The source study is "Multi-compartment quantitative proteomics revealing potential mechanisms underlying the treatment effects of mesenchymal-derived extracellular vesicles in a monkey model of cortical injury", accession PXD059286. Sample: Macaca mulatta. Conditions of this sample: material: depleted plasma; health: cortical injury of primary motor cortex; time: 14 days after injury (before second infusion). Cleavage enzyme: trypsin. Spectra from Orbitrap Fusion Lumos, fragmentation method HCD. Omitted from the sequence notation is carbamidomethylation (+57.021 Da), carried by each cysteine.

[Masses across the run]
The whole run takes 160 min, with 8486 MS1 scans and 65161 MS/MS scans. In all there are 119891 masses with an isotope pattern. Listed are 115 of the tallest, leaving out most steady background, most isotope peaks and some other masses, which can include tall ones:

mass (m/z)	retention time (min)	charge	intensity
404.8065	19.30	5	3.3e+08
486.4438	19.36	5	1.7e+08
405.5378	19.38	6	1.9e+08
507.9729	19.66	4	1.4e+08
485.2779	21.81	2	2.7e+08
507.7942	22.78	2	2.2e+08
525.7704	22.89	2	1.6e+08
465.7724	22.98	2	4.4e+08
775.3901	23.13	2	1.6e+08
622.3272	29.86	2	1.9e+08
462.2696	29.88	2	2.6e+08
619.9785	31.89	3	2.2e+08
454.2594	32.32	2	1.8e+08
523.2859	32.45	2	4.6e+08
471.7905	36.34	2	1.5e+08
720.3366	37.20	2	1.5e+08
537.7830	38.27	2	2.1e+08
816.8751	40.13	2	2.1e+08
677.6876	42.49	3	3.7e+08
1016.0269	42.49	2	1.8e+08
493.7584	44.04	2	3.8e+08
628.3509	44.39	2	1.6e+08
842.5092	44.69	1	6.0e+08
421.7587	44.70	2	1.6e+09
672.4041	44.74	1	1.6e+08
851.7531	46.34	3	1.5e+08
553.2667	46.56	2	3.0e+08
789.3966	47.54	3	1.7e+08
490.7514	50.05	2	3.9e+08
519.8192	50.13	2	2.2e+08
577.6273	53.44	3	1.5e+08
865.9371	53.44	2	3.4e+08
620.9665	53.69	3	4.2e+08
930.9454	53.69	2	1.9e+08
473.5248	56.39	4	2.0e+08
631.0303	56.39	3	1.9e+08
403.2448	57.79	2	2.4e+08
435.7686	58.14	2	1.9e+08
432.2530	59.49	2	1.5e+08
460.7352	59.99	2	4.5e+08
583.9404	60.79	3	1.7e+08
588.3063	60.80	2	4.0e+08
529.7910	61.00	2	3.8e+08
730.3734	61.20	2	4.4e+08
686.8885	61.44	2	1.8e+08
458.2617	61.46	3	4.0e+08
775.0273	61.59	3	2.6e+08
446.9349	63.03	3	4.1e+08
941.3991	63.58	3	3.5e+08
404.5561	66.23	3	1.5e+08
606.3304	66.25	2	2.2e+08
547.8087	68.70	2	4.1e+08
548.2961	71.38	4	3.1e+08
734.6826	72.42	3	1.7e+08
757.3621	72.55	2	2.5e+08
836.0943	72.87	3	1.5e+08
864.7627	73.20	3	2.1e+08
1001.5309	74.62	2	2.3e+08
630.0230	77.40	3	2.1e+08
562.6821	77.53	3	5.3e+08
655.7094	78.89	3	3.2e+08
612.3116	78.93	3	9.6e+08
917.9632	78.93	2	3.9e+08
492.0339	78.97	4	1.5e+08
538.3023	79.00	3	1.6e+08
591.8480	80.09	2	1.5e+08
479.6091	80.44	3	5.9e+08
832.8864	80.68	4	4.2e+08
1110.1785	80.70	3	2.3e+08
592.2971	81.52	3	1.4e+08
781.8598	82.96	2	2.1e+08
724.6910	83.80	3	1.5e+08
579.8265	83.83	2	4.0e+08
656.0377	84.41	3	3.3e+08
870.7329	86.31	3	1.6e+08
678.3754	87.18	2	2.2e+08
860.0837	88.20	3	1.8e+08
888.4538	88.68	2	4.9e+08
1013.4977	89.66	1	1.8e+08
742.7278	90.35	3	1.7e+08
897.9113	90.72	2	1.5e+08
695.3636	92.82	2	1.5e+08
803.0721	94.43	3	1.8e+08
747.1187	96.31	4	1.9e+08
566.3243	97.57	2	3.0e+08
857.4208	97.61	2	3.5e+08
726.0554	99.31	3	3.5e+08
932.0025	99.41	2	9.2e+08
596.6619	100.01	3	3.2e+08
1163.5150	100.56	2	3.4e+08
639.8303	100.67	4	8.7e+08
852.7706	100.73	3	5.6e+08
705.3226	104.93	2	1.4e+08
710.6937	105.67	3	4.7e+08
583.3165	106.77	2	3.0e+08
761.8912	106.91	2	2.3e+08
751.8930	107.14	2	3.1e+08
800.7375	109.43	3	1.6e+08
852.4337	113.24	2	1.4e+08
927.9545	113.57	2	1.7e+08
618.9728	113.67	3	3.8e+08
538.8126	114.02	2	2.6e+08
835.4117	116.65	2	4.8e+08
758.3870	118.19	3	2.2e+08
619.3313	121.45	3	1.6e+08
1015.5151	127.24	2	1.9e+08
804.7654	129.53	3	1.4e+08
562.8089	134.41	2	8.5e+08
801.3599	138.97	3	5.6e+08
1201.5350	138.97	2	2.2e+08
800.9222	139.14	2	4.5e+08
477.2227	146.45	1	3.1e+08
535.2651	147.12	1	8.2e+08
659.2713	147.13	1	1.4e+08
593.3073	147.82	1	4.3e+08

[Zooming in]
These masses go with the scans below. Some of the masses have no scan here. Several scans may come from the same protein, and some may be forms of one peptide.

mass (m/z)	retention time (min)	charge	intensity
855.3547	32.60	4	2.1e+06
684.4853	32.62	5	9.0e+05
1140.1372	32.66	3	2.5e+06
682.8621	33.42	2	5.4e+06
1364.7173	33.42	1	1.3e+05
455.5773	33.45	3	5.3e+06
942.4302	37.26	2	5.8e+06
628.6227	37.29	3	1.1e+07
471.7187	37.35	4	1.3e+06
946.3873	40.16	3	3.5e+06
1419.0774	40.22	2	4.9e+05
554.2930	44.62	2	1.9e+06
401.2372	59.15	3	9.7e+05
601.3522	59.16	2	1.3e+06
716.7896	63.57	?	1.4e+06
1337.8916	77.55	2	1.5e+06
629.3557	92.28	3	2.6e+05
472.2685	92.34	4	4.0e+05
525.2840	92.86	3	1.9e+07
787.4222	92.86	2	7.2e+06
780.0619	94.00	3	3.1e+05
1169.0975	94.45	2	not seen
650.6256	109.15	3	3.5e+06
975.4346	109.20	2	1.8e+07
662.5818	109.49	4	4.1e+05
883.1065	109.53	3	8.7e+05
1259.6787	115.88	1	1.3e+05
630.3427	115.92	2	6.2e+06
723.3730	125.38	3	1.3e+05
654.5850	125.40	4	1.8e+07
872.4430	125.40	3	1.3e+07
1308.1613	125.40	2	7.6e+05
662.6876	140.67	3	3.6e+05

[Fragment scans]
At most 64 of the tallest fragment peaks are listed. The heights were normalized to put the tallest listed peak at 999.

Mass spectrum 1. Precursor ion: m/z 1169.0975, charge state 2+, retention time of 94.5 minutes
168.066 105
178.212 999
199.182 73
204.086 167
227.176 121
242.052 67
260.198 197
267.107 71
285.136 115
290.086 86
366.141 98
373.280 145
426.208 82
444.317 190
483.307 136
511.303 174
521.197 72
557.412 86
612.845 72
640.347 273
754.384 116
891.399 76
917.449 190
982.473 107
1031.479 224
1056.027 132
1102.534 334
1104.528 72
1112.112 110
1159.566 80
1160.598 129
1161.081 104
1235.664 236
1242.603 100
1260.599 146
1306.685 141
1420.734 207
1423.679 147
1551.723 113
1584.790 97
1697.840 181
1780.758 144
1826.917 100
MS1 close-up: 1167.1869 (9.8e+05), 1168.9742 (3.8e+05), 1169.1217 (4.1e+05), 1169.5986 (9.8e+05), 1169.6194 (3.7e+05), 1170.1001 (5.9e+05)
Likeliest peptide: IIFHENYNAGTYQNDIALIK 0.99
Protein: Complement factor I (EGK_16010, G7MTM3)
Annotated peaks:
199.182 → a2
227.176 → b2
260.198 → y2
267.107 → int HE
285.136 → int FH
373.280 → y3
444.317 → y4
483.307 → a4
511.303 → b4
521.197 → int ENYN
557.412 → y5
640.347 → b5
754.384 → b6
917.449 → b7
982.473 → y17^2+
1031.479 → b8
1056.027 → y18^2+
1102.534 → b9
1159.566 → b10
1160.598 → precursor-17^2+
1235.664 → y11
1242.603 → b11-18
1260.599 → b11
1306.685 → y12
1420.734 → y13
1423.679 → b12
1551.723 → b13
1697.840 → y15
1780.758 → b15
1826.917 → y16

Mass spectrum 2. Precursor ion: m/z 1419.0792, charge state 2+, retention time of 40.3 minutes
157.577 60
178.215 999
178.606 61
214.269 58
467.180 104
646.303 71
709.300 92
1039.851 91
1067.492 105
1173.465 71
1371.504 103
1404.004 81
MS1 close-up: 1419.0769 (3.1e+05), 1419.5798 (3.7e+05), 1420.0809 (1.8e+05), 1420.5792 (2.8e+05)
Likeliest peptide: YISQTKACDGINDCGDQSDELCCK 0.60
Protein: Complement factor I (EGK_16010, G7MTM3), if the peptide is right
Annotated peaks:
467.180 → y3
709.300 → y5
1067.492 → b9
1173.465 → y20^2+
1371.504 → y11

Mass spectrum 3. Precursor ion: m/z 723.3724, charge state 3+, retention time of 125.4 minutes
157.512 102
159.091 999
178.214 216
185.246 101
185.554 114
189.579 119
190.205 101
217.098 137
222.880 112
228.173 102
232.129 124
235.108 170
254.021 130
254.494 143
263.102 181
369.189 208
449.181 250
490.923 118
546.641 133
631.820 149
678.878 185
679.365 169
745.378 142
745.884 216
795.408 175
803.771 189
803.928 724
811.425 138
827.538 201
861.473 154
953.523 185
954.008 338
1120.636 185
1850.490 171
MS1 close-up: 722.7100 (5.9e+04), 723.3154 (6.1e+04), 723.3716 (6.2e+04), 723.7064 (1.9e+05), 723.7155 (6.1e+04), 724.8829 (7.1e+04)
Likeliest peptide: FDWISYHVGRPLISQHNV 0.90
Protein: Complement factor I (EGK_16010, G7MTM3)
Annotated peaks:
159.091 → Imm-W
232.129 → y2
235.108 → a2
263.102 → b2
369.189 → y3
449.181 → b3
678.878 → y12^2+
679.365 → y6-18
795.408 → y14-17^2+
803.928 → y14^2+
953.523 → y16^2+
1120.636 → y10

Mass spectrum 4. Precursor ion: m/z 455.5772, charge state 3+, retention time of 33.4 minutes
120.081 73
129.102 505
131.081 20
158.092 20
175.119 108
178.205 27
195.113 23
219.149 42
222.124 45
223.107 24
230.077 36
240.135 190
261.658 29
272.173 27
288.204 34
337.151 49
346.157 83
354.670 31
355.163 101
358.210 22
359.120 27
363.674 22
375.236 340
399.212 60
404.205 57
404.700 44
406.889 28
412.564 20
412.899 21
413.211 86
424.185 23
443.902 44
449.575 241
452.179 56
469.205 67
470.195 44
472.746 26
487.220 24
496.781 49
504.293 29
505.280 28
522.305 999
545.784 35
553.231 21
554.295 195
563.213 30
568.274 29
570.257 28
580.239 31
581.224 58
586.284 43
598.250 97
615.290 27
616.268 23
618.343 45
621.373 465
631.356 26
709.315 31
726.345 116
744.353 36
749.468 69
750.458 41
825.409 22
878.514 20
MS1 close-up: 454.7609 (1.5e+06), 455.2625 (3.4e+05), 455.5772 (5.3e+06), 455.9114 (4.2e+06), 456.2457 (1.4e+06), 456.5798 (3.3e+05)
Likeliest peptide: EKDNEKVFSLR 0.99
Protein: Complement factor I (EGK_16010, G7MTM3)
Annotated peaks:
120.081 → Imm-F
158.092 → y1-17
175.119 → y1
230.077 → int DN
240.135 → b2-18
261.658 → y4^2+
288.204 → y2
355.163 → b3-18
358.210 → y3-17
359.120 → int DNE
363.674 → b6-18^2+
375.236 → y3
412.564 → y10^3+
412.899 → y10^3+ iso1
413.211 → b7-18^2+
449.575 → precursor-18^3+
469.205 → b4-18
470.195 → b4-17
487.220 → b4
496.781 → y8^2+
504.293 → y4-18
505.280 → y4-17
522.305 → y4
545.784 → y9-17^2+
554.295 → y9^2+
598.250 → b5-18
618.343 → y10^2+
621.373 → y5
726.345 → b6-18
744.353 → b6
749.468 → y6
825.409 → b7-18
878.514 → y7

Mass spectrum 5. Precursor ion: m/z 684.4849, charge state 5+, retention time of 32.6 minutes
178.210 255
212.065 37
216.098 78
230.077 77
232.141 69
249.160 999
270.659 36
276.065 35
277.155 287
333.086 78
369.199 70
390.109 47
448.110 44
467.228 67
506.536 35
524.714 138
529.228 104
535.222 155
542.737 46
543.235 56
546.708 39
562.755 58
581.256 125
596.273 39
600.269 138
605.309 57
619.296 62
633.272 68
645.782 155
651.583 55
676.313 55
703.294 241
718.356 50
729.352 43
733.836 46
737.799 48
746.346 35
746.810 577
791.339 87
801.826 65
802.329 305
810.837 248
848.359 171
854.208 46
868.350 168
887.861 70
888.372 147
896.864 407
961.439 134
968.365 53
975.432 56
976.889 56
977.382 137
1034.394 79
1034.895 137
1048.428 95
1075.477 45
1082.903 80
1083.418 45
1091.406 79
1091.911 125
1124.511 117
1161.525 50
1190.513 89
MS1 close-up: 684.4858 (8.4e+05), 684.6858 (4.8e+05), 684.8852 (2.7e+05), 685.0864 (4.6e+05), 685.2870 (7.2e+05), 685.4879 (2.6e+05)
Likeliest peptide: YISQTKACDGINDCGDQSDELCCKACHGR 0.99
Protein: Complement factor I (EGK_16010, G7MTM3)
Annotated peaks:
216.098 → int SQ
230.077 → int ND
232.141 → y2
249.160 → a2
276.065 → int CD
277.155 → b2
333.086 → int CDG
369.199 → y3
390.109 → int NDC
448.110 → int DCGD
524.714 → y8^2+
529.228 → y4
562.755 → b10^2+
581.256 → y9^2+
600.269 → y5
619.296 → b11^2+
645.782 → y10^2+
651.583 → y16^3+
676.313 → b12^2+
703.294 → y11^2+
733.836 → b13^2+
737.799 → y12-18^2+
746.810 → y12^2+
801.826 → y13-18^2+
802.329 → y13-17^2+
810.837 → y13^2+
868.350 → y14^2+
887.861 → y15-18^2+
896.864 → y15^2+
968.365 → y16-17^2+
976.889 → y16^2+
1034.394 → y17^2+
1034.895 → y17^2+ iso1
1048.428 → y8
1082.903 → y18-17^2+
1091.406 → y18^2+
1091.911 → y18^2+ iso1
1124.511 → b10
1161.525 → y9

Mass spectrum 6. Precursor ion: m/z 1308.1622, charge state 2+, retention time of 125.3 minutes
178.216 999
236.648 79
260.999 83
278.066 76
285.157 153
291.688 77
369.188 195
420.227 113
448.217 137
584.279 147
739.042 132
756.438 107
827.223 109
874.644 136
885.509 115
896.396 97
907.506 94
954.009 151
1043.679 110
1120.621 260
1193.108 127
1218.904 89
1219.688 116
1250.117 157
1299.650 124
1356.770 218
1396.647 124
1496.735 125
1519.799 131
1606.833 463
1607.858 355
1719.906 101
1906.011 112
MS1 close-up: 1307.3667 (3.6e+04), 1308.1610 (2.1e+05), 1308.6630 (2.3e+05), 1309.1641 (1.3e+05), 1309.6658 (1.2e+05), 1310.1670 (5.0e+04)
Against scan 3, the neutral mass is about 447.21 Da heavier. The two peak together, so the shorter may have broken off the longer in the ion source. The peaks in common include that scan's y3 and y10. Shifted by that mass: that scan's b3 to 896.396 (b7 here).
Likeliest peptide: VANYFDWISYHVGRPLISQHNV 0.99
Protein: Complement factor I (EGK_16010, G7MTM3)
Annotated peaks:
285.157 → b3
369.188 → y3
420.227 → a4
448.217 → b4
584.279 → y5
896.396 → b7
907.506 → y8
1120.621 → y10
1219.688 → y11
1250.117 → y21-17^2+
1299.650 → precursor-17^2+
1356.770 → y12
1396.647 → b11
1519.799 → y13
1606.833 → y14
1719.906 → y15
1906.011 → y16

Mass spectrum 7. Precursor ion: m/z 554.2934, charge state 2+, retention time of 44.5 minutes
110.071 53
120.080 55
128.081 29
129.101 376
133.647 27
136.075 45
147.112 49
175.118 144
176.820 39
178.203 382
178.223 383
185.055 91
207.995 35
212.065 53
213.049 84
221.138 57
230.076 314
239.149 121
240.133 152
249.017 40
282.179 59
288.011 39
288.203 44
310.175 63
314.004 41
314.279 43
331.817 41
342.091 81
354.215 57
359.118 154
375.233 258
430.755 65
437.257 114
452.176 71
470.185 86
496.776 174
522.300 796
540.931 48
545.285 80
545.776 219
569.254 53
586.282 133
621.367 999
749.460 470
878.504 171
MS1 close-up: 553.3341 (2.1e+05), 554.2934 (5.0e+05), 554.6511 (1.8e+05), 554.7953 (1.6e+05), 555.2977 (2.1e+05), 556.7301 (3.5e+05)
Relative to scan 4, the neutral mass is about 257.14 Da lighter. Recurring here: that scan's y1, y2, y3, y4, y5, y6, y7 and y8^2+. Shifted by that mass: scan 4's b4 to 230.076 (b2 here).
Likeliest peptide: DNEKVFSLR 0.99
Protein: Complement factor I (EGK_16010, G7MTM3)
Annotated peaks:
120.080 → Imm-F
175.118 → y1
212.065 → b2-18
213.049 → b2-17
230.076 → b2
288.203 → y2
342.091 → b3-17
359.118 → b3
375.233 → y3
430.755 → y7-18^2+
470.185 → b4-17
496.776 → y8^2+
522.300 → y4
545.285 → precursor-18^2+
545.776 → precursor-17^2+
569.254 → b5-17
586.282 → b5
621.367 → y5
749.460 → y6
878.504 → y7

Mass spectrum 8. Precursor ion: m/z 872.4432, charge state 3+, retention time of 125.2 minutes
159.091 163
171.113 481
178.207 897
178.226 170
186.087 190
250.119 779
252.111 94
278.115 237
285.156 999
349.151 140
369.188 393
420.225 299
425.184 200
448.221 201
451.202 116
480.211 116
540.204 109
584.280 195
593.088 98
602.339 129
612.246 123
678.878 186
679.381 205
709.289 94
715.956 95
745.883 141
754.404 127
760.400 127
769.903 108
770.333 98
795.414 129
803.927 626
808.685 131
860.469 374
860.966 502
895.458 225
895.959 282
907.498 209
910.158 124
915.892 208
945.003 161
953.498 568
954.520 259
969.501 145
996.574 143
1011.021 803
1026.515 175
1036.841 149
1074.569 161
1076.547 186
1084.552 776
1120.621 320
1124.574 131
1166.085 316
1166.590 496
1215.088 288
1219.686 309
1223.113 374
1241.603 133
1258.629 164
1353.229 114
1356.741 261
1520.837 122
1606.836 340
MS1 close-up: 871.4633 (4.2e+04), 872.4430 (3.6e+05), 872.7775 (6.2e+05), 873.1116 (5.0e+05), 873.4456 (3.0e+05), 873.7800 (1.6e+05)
Same neutral mass as scan 6, in a different charge state and at about the same time. Recurring here: that scan's b4, y3, y5, y8, y10, y11, y12 and y14.
Likeliest peptide: VANYFDWISYHVGRPLISQHNV 0.99
Protein: Complement factor I (EGK_16010, G7MTM3)
Annotated peaks:
159.091 → Imm-W
171.113 → b2
186.087 → int AN
250.119 → int NY-28
252.111 → int HN
278.115 → int NY
285.156 → b3
349.151 → int ANY
369.188 → y3
420.225 → a4
425.184 → int NYF
448.221 → b4
540.204 → int NYFD
584.280 → y5
612.246 → int YFDW
678.878 → y12^2+
679.381 → y12^2+ iso1
760.400 → y13^2+
795.414 → y14-17^2+
803.927 → y14^2+
860.469 → y15^2+
860.966 → y15^2+ iso1
907.498 → y8
945.003 → y16-17^2+
953.498 → y16^2+
1011.021 → y17^2+
1084.552 → y18^2+
1120.621 → y10
1166.085 → y19^2+
1166.590 → y19^2+ iso1
1219.686 → y11
1223.113 → y20^2+
1258.629 → y21^2+
1356.741 → y12
1606.836 → y14

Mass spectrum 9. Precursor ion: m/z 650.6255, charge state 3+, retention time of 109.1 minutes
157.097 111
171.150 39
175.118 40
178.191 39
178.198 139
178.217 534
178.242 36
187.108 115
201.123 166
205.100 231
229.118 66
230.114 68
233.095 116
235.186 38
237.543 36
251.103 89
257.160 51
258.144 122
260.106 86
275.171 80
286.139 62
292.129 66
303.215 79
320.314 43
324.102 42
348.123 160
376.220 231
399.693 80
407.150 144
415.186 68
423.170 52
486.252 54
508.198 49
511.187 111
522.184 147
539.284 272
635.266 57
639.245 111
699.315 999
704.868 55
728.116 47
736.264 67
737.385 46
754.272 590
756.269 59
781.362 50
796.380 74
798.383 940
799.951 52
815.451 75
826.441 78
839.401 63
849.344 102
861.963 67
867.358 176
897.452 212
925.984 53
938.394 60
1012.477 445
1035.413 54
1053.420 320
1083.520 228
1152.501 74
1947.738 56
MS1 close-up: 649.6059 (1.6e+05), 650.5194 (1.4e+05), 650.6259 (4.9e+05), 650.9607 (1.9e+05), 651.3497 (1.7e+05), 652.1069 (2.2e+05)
Likeliest peptide: TMDYQDLADVVCYTQK 0.99
Protein: Complement factor I (EGK_16010, G7MTM3)
Annotated peaks:
201.123 → int DL-28
205.100 → a2
229.118 → int DL
230.114 → int TQ
233.095 → b2
257.160 → y2-18
258.144 → y2-17
260.106 → int VC
275.171 → y2
286.139 → int ADV
292.129 → int YQ
324.102 → int CY
348.123 → b3
376.220 → y3
399.693 → y6^2+
415.186 → int DLAD
423.170 → int VCY
511.187 → b4
522.184 → int DYQD
539.284 → y4
639.245 → b5
699.315 → y5
736.264 → b6-18
754.272 → b6
781.362 → y6-17
798.383 → y6
849.344 → b7-18
867.358 → b7
897.452 → y7
938.394 → b8
1012.477 → y8
1035.413 → b9-18
1053.420 → b9
1083.520 → y9

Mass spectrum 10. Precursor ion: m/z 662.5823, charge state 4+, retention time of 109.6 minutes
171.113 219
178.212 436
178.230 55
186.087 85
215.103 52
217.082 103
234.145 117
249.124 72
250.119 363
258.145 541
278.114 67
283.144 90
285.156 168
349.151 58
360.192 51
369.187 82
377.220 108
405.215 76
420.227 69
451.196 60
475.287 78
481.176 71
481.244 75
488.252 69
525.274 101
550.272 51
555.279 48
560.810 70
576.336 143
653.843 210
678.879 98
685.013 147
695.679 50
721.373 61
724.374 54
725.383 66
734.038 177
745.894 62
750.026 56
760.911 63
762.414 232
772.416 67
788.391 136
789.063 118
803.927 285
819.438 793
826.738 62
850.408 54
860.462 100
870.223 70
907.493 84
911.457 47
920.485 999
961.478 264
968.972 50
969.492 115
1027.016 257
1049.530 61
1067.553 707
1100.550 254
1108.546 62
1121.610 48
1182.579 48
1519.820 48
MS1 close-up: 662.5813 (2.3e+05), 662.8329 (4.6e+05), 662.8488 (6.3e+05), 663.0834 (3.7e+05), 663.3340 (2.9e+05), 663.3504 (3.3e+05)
Against scan 6, this peptide measures about 31.99 Da heavier. Shared peaks include that scan's b3, y3, y8 and y13.
Likeliest peptide: VANYFDW(diox)ISYHVGRPLISQHNV 0.90
Protein: Complement factor I (EGK_16010, G7MTM3)
Annotated peaks:
171.113 → b2
215.103 → y2-17
249.124 → y4^2+
285.156 → b3
349.151 → int ANY
369.187 → y3
560.810 → y10^2+
678.879 → y12^2+
685.013 → y17^3+
734.038 → y18^3+
788.391 → y19^3+
803.927 → y14^2+
860.462 → y15^2+
907.493 → y8
969.492 → y16^2+
1027.016 → y17^2+
1100.550 → y18^2+
1519.820 → y13

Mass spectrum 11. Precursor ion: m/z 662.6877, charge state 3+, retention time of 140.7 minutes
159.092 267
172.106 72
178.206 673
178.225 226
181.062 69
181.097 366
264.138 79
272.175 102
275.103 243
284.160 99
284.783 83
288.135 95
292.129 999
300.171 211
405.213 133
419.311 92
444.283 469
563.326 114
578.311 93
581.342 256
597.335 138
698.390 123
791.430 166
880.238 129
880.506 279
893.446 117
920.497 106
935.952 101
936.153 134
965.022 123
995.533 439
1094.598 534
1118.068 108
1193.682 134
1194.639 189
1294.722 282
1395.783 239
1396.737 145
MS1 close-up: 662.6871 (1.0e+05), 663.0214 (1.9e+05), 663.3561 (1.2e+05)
Likeliest peptide: YQIWTTVVDWIHPSIK 0.99
Protein: Complement factor I (EGK_16010, G7MTM3)
Annotated peaks:
159.092 → Imm-W
264.138 → a2
272.175 → int IW-28
275.103 → b2-17
288.135 → int WT
292.129 → b2
300.171 → int IW
405.213 → b3
444.283 → y4
563.326 → y5-18
581.342 → y5
597.335 → y10^2+
698.390 → y12^2+
791.430 → y13^2+
880.506 → y7
995.533 → y8
1094.598 → y9
1193.682 → y10
1294.722 → y11
1395.783 → y12

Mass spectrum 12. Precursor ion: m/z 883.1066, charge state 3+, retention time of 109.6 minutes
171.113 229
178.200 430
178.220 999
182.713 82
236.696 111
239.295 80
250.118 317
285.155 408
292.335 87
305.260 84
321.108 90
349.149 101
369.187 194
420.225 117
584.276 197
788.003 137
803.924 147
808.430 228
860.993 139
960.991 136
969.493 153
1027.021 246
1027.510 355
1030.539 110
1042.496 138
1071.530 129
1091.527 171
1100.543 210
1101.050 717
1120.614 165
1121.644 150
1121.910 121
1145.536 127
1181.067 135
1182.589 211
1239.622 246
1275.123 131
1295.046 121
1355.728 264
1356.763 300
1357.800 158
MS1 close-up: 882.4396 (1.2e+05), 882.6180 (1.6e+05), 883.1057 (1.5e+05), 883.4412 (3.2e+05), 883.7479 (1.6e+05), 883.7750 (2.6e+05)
Likeliest peptide: VANYFDW(diox)ISYHVGRPLISQHNV 0.40
Protein: Complement factor I (EGK_16010, G7MTM3), if the peptide is right
Annotated peaks:
171.113 → b2
285.155 → b3
349.149 → int ANY
369.187 → y3
584.276 → y5
803.924 → y14^2+
960.991 → y16-17^2+
969.493 → y16^2+
1027.021 → y17^2+
1091.527 → y18-18^2+
1100.543 → y18^2+
1120.614 → y10
1356.763 → y12

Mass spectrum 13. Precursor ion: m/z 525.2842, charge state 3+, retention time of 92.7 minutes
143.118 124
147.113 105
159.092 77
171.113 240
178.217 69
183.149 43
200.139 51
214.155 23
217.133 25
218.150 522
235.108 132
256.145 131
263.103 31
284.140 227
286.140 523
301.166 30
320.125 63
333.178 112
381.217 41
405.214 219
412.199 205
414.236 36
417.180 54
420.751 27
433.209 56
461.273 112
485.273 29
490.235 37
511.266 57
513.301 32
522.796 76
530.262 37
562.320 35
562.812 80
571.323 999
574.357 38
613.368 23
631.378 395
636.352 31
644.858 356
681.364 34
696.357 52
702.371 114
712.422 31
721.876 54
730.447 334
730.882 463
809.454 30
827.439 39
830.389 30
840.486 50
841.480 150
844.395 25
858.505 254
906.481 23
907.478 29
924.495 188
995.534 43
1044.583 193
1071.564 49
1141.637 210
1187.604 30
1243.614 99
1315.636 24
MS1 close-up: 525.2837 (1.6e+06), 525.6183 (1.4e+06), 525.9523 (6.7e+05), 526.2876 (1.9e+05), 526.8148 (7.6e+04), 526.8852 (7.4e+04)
Likeliest peptide: LGDFPWQVGIKDAK 0.99
Protein: Complement factor I (EGK_16010, G7MTM3)
Annotated peaks:
143.118 → a2
147.113 → y1
159.092 → Imm-W
171.113 → b2
200.139 → y2-18
218.150 → y2
235.108 → int DF-28
256.145 → int PW-28
263.103 → int DF
284.140 → int PW
286.140 → b3
320.125 → int GDF
333.178 → y3
405.214 → a4
412.199 → int PWQ
414.236 → int GIKD
417.180 → int GDFP
420.751 → y8-18^2+
433.209 → b4
461.273 → y4
511.266 → int PWQV
522.796 → y9^2+
530.262 → b5
562.320 → y10-18^2+
562.812 → y10-17^2+
571.323 → y10^2+
574.357 → y5
613.368 → y6-18
631.378 → y6
644.858 → y11^2+
702.371 → y12^2+
721.876 → y13-18^2+
730.447 → y7
730.882 → y13^2+
841.480 → y8-17
844.395 → b7
858.505 → y8
1044.583 → y9
1141.637 → y10

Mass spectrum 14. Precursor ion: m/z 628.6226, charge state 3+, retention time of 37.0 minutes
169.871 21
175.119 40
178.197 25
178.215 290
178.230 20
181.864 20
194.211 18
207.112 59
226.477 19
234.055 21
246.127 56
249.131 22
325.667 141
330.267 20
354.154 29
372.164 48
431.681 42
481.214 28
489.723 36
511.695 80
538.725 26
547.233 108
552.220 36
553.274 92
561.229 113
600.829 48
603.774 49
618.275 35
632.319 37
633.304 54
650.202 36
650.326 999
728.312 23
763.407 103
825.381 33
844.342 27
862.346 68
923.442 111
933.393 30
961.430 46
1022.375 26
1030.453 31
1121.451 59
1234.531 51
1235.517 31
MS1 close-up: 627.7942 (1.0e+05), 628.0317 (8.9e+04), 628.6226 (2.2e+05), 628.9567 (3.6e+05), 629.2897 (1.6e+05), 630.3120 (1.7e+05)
Likeliest peptide: SFHCKSDVCIPSQYR 0.99
Protein: Complement factor I (EGK_16010, G7MTM3)
Annotated peaks:
175.119 → y1
207.112 → a2
325.667 → y5^2+
354.154 → b3-18
372.164 → b3
431.681 → b7^2+
481.214 → b8^2+
552.220 → b9-18^2+
553.274 → y4
561.229 → b9^2+
603.774 → y10-18^2+
632.319 → y5-18
633.304 → y5-17
650.326 → y5
763.407 → y6
825.381 → y13^2+
844.342 → b7-18
862.346 → b7
923.442 → y7
961.430 → b8
1121.451 → b9
1234.531 → b10

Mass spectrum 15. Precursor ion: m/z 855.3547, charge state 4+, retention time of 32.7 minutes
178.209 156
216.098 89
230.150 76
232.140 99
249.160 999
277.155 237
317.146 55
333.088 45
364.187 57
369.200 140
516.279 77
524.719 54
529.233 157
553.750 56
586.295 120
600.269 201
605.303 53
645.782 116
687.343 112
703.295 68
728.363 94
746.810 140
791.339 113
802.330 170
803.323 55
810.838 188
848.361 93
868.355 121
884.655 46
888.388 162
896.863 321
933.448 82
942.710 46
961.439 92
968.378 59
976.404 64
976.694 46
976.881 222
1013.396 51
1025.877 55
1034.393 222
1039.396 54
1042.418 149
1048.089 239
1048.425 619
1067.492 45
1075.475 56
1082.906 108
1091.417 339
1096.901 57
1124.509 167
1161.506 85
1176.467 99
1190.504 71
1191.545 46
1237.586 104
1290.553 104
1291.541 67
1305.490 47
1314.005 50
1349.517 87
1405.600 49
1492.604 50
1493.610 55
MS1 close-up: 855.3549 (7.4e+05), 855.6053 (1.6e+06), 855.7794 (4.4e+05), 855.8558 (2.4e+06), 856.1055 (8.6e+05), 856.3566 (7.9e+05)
Same neutral mass as scan 5, in a different charge state and at about the same time. Recurring here: that scan's y11^2+, y12^2+, y13^2+, y14^2+, y15^2+, y16^2+, y17^2+ and y18^2+.
Likeliest peptide: YISQTKACDGINDCGDQSDELCCKACHGR 0.99
Protein: Complement factor I (EGK_16010, G7MTM3)
Annotated peaks:
216.098 → int SQ
230.150 → int TK
232.140 → y2
249.160 → a2
277.155 → b2
317.146 → int SQT
333.088 → int CDG
364.187 → b3
369.200 → y3
524.719 → y8^2+
529.233 → y4
553.750 → b10-18^2+
600.269 → y5
645.782 → y10^2+
703.295 → y11^2+
728.363 → y6
746.810 → y12^2+
802.330 → y13-17^2+
810.838 → y13^2+
868.355 → y14^2+
888.388 → y7
896.863 → y15^2+
942.710 → y24^3+
968.378 → y16-17^2+
976.404 → y25^3+
976.881 → y16^2+
1025.877 → y17-17^2+
1034.393 → y17^2+
1048.089 → y27^3+
1048.425 → y8
1067.492 → b9
1082.906 → y18-17^2+
1091.417 → y18^2+
1124.509 → b10
1161.506 → y9
1176.467 → y20^2+
1237.586 → b11
1290.553 → y10
1305.490 → y22-17^2+
1314.005 → y22^2+
1349.517 → y23^2+
1492.604 → y12
1493.610 → y12 iso1

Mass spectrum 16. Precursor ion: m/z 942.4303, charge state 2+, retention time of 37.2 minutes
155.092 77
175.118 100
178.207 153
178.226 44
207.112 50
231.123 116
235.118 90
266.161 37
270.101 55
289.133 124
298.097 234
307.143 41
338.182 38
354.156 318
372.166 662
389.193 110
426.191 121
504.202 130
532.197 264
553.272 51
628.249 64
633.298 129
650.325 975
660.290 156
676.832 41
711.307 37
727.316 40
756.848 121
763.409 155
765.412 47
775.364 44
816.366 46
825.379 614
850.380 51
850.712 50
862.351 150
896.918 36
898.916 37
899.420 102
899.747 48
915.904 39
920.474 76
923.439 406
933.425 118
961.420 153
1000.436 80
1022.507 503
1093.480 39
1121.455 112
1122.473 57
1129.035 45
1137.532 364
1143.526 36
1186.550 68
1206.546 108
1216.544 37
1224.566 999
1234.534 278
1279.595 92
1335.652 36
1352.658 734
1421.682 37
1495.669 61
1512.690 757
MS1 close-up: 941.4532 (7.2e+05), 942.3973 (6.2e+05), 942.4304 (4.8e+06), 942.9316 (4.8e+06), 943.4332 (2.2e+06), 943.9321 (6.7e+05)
The same neutral mass as scan 14, at another charge and at about the same time. Shared peaks include scan 14's b9, b10, y1, y4, y5, y6, y7 and y13^2+.
Likeliest peptide: SFHCKSDVCIPSQYR 0.99
Protein: Complement factor I (EGK_16010, G7MTM3)
Annotated peaks:
175.118 → y1
207.112 → a2
270.101 → int HC-28
289.133 → int CK
298.097 → int HC
338.182 → y2
354.156 → b3-18
372.166 → b3
426.191 → int HCK
504.202 → a4
532.197 → b4
553.272 → y4
633.298 → y5-17
650.325 → y5
660.290 → b5
676.832 → y11^2+
756.848 → y12^2+
763.409 → y6
816.366 → y13-18^2+
825.379 → y13^2+
862.351 → b7
898.916 → y14^2+
923.439 → y7
933.425 → precursor-18^2+
961.420 → b8
1022.507 → y8
1121.455 → b9
1137.532 → y9
1206.546 → y10-18
1224.566 → y10
1234.534 → b10
1352.658 → y11
1495.669 → y12-17
1512.690 → y12

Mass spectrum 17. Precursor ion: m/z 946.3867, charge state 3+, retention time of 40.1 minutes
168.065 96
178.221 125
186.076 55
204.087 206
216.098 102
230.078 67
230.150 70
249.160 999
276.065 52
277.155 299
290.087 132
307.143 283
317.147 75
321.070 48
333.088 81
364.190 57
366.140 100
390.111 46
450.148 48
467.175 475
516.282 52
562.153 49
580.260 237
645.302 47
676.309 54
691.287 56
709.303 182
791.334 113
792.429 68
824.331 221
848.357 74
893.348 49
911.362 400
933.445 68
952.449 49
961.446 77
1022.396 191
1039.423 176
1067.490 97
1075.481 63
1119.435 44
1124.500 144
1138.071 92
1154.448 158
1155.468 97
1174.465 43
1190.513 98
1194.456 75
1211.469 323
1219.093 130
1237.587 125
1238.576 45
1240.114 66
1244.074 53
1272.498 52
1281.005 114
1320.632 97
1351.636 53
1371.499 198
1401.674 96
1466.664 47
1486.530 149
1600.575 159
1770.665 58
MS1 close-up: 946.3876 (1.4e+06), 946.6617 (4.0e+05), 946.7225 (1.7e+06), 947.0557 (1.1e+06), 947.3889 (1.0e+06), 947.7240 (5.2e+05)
Compared with scan 5, this peptide measures about 581.25 Da lighter. Recurring here: scan 5's b2 and b10. Moved by the same mass: scan 5's y8 to 467.175 (y3 here).
Likeliest peptide: YISQTKACDGINDCGDQSDELCCK 0.99
Protein: Complement factor I (EGK_16010, G7MTM3)
Annotated peaks:
216.098 → int SQ
230.078 → int ND
230.150 → int TK
249.160 → a2
276.065 → int CD
277.155 → b2
307.143 → y2
317.147 → int SQT
321.070 → int CC
333.088 → int CDG
364.190 → b3
390.111 → int NDC
450.148 → y3-17
467.175 → y3
580.260 → y4
691.287 → y5-18
709.303 → y5
792.429 → b7
824.331 → y6
893.348 → y7-18
911.362 → y7
952.449 → b8
1022.396 → y8-17
1039.423 → y8
1067.490 → b9
1124.500 → b10
1154.448 → y9
1194.456 → y10-17
1211.469 → y10
1237.587 → b11
1272.498 → y22-17^2+
1281.005 → y22^2+
1351.636 → b12
1371.499 → y11
1466.664 → b13
1486.530 → y12
1600.575 → y13
1770.665 → y15

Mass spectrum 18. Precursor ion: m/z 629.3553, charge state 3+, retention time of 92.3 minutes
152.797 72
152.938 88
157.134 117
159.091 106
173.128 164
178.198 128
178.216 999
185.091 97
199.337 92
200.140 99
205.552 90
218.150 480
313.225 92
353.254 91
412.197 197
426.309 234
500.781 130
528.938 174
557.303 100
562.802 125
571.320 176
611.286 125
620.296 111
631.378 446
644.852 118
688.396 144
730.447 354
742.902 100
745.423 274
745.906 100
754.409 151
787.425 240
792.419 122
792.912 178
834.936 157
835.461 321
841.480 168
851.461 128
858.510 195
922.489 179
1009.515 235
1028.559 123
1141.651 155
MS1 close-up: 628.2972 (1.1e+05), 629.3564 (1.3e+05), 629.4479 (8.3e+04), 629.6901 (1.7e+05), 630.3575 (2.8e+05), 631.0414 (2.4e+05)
Compared with scan 13, this peptide measures about 312.21 Da heavier. Recurring here: scan 13's y2, y6, y7, y8, y10, y10^2+ and y11^2+. Shifted by that mass: scan 13's b4 to 745.423 (b7 here).
Likeliest peptide: LAKLGDFPWQVGIKDAK 0.99
Protein: Complement factor I (EGK_16010, G7MTM3)
Annotated peaks:
157.134 → a2
159.091 → Imm-W
200.140 → y2-18
218.150 → y2
313.225 → b3
412.197 → int PWQ
426.309 → b4
562.802 → y10-17^2+
571.320 → y10^2+
631.378 → y6
644.852 → y11^2+
730.447 → y7
745.423 → b7
787.425 → y14^2+
841.480 → y8-17
851.461 → y15^2+
858.510 → y8
1028.559 → b9
1141.651 → y10

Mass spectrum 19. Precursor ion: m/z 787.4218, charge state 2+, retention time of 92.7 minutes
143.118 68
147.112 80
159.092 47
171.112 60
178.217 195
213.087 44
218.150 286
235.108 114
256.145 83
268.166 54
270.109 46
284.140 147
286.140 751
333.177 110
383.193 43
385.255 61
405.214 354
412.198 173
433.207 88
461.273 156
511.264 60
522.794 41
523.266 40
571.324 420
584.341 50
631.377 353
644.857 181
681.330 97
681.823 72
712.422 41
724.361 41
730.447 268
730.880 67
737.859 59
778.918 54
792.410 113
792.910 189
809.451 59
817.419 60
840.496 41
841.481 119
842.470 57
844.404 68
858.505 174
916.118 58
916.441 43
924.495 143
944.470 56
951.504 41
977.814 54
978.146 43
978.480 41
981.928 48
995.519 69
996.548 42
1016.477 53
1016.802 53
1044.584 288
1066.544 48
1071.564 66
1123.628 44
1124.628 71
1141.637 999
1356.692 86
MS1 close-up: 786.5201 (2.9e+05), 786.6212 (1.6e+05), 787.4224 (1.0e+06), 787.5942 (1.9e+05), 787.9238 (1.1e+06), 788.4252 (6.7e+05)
The same neutral mass as scan 13, in a different charge state and at about the same time. The peaks in common include that scan's y7, y8, y9, y9^2+, y10, y10^2+, y11^2+ and y13^2+.
Likeliest peptide: LGDFPWQVGIKDAK 0.99
Protein: Complement factor I (EGK_16010, G7MTM3)
Annotated peaks:
143.118 → a2
147.112 → y1
159.092 → Imm-W
171.112 → b2
218.150 → y2
256.145 → int PW-28
284.140 → int PW
286.140 → b3
333.177 → y3
405.214 → a4
412.198 → int PWQ
433.207 → b4
461.273 → y4
511.264 → int PWQV
522.794 → y9^2+
571.324 → y10^2+
631.377 → y6
644.857 → y11^2+
730.447 → y7
730.880 → y13^2+
778.918 → precursor-17^2+
840.496 → y8-18
841.481 → y8-17
844.404 → b7
858.505 → y8
1044.584 → y9
1123.628 → y10-18
1141.637 → y10
1356.692 → b12

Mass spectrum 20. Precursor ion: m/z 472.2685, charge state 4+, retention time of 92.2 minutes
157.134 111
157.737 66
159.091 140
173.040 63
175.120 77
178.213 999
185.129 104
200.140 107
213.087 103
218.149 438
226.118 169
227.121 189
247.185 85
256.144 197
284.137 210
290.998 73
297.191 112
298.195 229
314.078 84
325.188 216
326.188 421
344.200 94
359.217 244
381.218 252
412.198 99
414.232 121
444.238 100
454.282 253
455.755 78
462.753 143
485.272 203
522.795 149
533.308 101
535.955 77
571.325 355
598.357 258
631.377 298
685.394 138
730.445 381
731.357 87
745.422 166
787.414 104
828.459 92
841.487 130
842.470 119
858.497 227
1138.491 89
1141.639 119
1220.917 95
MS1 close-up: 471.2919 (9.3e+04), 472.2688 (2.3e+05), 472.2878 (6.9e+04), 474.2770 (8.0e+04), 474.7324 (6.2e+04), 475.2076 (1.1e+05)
The same neutral mass as scan 18, at another charge and at about the same time. The peaks in common include that scan's b7, y2, y6, y7, y8, y10, y10^2+ and y14^2+.
Likeliest peptide: LAKLGDFPWQVGIKDAK 0.99
Protein: Complement factor I (EGK_16010, G7MTM3)
Annotated peaks:
157.134 → a2
159.091 → Imm-W
185.129 → b2
200.140 → y2-18
218.149 → y2
381.218 → y10^3+
412.198 → int PWQ
414.232 → int KLGD
444.238 → y4-17
522.795 → y9^2+
571.325 → y10^2+
598.357 → b6
631.377 → y6
730.445 → y7
745.422 → b7
787.414 → y14^2+
841.487 → y8-17
842.470 → b8
858.497 → y8
1141.639 → y10

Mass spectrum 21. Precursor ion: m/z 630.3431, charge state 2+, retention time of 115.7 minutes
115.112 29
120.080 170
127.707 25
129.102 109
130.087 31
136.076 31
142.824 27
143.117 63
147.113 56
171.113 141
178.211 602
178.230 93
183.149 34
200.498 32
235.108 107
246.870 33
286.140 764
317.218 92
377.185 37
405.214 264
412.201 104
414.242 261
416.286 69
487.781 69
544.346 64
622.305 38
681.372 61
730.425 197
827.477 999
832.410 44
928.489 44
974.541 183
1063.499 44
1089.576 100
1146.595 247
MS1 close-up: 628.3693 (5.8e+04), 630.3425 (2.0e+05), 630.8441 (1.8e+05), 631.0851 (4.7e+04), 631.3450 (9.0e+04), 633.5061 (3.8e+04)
Compared with scan 19, this peptide measures about 314.16 Da lighter. Shared peaks include scan 19's b2, b3 and y1. Moved by the same mass: scan 19's y6 to 317.218 (y3 here), y7 to 416.286 (y4 here), y8 to 544.346 (y5 here), y9 to 730.425 (y6 here), y10 to 827.477 (y7 here).
Likeliest peptide: LGDFPWQVGIK 0.99
Protein: Complement factor I (EGK_16010, G7MTM3)
Annotated peaks:
120.080 → Imm-F
129.102 → y1-18
130.087 → y1-17
143.117 → a2
147.113 → y1
171.113 → b2
286.140 → b3
317.218 → y3
412.201 → int PWQ
414.242 → y7^2+
416.286 → y4
487.781 → y8^2+
544.346 → y5
681.372 → int PWQVGI
730.425 → y6
827.477 → y7
974.541 → y8
1089.576 → y9
1146.595 → y10

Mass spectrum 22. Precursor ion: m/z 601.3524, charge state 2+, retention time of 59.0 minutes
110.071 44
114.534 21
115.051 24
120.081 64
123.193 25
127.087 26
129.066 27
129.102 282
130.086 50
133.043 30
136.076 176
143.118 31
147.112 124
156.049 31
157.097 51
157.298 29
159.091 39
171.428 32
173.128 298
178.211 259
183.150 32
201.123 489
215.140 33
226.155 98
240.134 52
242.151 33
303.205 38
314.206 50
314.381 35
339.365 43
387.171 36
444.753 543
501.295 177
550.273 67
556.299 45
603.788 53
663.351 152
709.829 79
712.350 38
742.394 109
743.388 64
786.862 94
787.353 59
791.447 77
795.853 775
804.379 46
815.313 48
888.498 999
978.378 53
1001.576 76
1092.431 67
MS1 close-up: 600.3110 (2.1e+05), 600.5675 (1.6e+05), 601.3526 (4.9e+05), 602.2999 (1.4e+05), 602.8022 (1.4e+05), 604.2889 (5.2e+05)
Likeliest peptide: SLLPKLSCGVK 0.99
Protein: Complement factor I (EGK_16010, G7MTM3)
Annotated peaks:
129.102 → y1-18
130.086 → y1-17
133.043 → Imm-C(cam)
147.112 → y1
157.097 → int GV
173.128 → a2
201.123 → b2
226.155 → int PK
303.205 → y3
314.206 → b3
444.753 → y8^2+
501.295 → y9^2+
550.273 → y5
663.351 → y6
791.447 → y7
888.498 → y8
1001.576 → y9

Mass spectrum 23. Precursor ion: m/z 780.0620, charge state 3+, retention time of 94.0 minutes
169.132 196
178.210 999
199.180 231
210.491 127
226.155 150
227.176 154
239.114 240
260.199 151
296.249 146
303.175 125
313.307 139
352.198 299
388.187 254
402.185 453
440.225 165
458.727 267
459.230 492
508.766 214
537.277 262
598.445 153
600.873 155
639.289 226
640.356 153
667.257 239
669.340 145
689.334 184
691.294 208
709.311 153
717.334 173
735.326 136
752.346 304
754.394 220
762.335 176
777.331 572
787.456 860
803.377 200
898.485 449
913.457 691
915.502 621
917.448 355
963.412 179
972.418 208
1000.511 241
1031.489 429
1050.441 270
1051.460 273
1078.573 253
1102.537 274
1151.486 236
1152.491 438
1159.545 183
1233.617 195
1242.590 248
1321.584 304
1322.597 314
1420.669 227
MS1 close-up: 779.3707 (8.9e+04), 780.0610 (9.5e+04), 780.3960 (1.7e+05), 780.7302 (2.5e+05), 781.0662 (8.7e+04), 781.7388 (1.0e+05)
Compared with scan 1, the neutral mass is about 0.98 Da heavier. Recurring here: that scan's b2, b5, b6, b7, b8, b9, b10 and y2.
Likeliest peptide: IIFHENYNAGTYQN(deam)DIALIK 0.90
Protein: Complement factor I (EGK_16010, G7MTM3)
Annotated peaks:
199.180 → a2
227.176 → b2
260.199 → y2
459.230 → b7^2+
640.356 → b5
754.394 → b6
787.456 → y7
898.485 → y8-17
915.502 → y8
917.448 → b7
1031.489 → b8
1078.573 → y9
1102.537 → b9
1159.545 → b10
1242.590 → b11-18

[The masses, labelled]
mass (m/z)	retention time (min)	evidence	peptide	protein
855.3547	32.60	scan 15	YISQTKACDGINDCGDQSDELCCKACHGR	Complement factor I (G7MTM3)
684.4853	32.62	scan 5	YISQTKACDGINDCGDQSDELCCKACHGR	Complement factor I (G7MTM3)
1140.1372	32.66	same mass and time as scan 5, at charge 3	YISQTKACDGINDCGDQSDELCCKACHGR	Complement factor I (G7MTM3)
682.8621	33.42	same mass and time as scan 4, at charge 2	EKDNEKVFSLR	Complement factor I (G7MTM3)
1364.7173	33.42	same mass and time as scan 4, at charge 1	EKDNEKVFSLR	Complement factor I (G7MTM3)
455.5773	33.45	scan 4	EKDNEKVFSLR	Complement factor I (G7MTM3)
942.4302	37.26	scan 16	SFHCKSDVCIPSQYR	Complement factor I (G7MTM3)
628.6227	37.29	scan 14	SFHCKSDVCIPSQYR	Complement factor I (G7MTM3)
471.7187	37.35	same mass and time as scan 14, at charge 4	SFHCKSDVCIPSQYR	Complement factor I (G7MTM3)
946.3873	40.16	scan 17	YISQTKACDGINDCGDQSDELCCK	Complement factor I (G7MTM3)
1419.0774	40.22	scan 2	YISQTKACDGINDCGDQSDELCCK (uncertain)	Complement factor I (G7MTM3), if the peptide is right
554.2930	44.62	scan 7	DNEKVFSLR	Complement factor I (G7MTM3)
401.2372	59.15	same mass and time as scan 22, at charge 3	SLLPKLSCGVK	Complement factor I (G7MTM3)
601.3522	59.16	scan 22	SLLPKLSCGVK	Complement factor I (G7MTM3)
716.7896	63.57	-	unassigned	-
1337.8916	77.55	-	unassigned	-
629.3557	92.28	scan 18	LAKLGDFPWQVGIKDAK	Complement factor I (G7MTM3)
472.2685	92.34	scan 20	LAKLGDFPWQVGIKDAK	Complement factor I (G7MTM3)
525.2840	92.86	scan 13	LGDFPWQVGIKDAK	Complement factor I (G7MTM3)
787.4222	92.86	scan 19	LGDFPWQVGIKDAK	Complement factor I (G7MTM3)
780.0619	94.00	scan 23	IIFHENYNAGTYQN(deam)DIALIK	Complement factor I (G7MTM3)
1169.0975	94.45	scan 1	IIFHENYNAGTYQNDIALIK	Complement factor I (G7MTM3)
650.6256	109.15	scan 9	TMDYQDLADVVCYTQK	Complement factor I (G7MTM3)
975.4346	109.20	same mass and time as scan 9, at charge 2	TMDYQDLADVVCYTQK	Complement factor I (G7MTM3)
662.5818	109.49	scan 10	VANYFDW(diox)ISYHVGRPLISQHNV	Complement factor I (G7MTM3)
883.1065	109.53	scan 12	VANYFDW(diox)ISYHVGRPLISQHNV (only a guess)	Complement factor I (G7MTM3), if the peptide is right
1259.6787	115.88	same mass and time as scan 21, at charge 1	LGDFPWQVGIK	Complement factor I (G7MTM3)
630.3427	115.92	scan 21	LGDFPWQVGIK	Complement factor I (G7MTM3)
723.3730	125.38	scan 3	FDWISYHVGRPLISQHNV	Complement factor I (G7MTM3)
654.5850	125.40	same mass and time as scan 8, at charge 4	VANYFDWISYHVGRPLISQHNV	Complement factor I (G7MTM3)
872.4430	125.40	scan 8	VANYFDWISYHVGRPLISQHNV	Complement factor I (G7MTM3)
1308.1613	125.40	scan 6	VANYFDWISYHVGRPLISQHNV	Complement factor I (G7MTM3)
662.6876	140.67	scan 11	YQIWTTVVDWIHPSIK	Complement factor I (G7MTM3)

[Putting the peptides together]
- Scans 1, 3, 4, 5, 6, 7, 8, 9, 10, 11, 13, 14, 15, 16, 17, 18, 19, 20, 21, 22 and 23: 14 peptides of Complement factor I (EGK_16010, G7MTM3). These scans cover residues 203-218, 234-277, 328-338, 353-369, 398-413, 423-442, 483-493 and 570-591 of its 591 residues. Scans 2 and 12 may belong here too.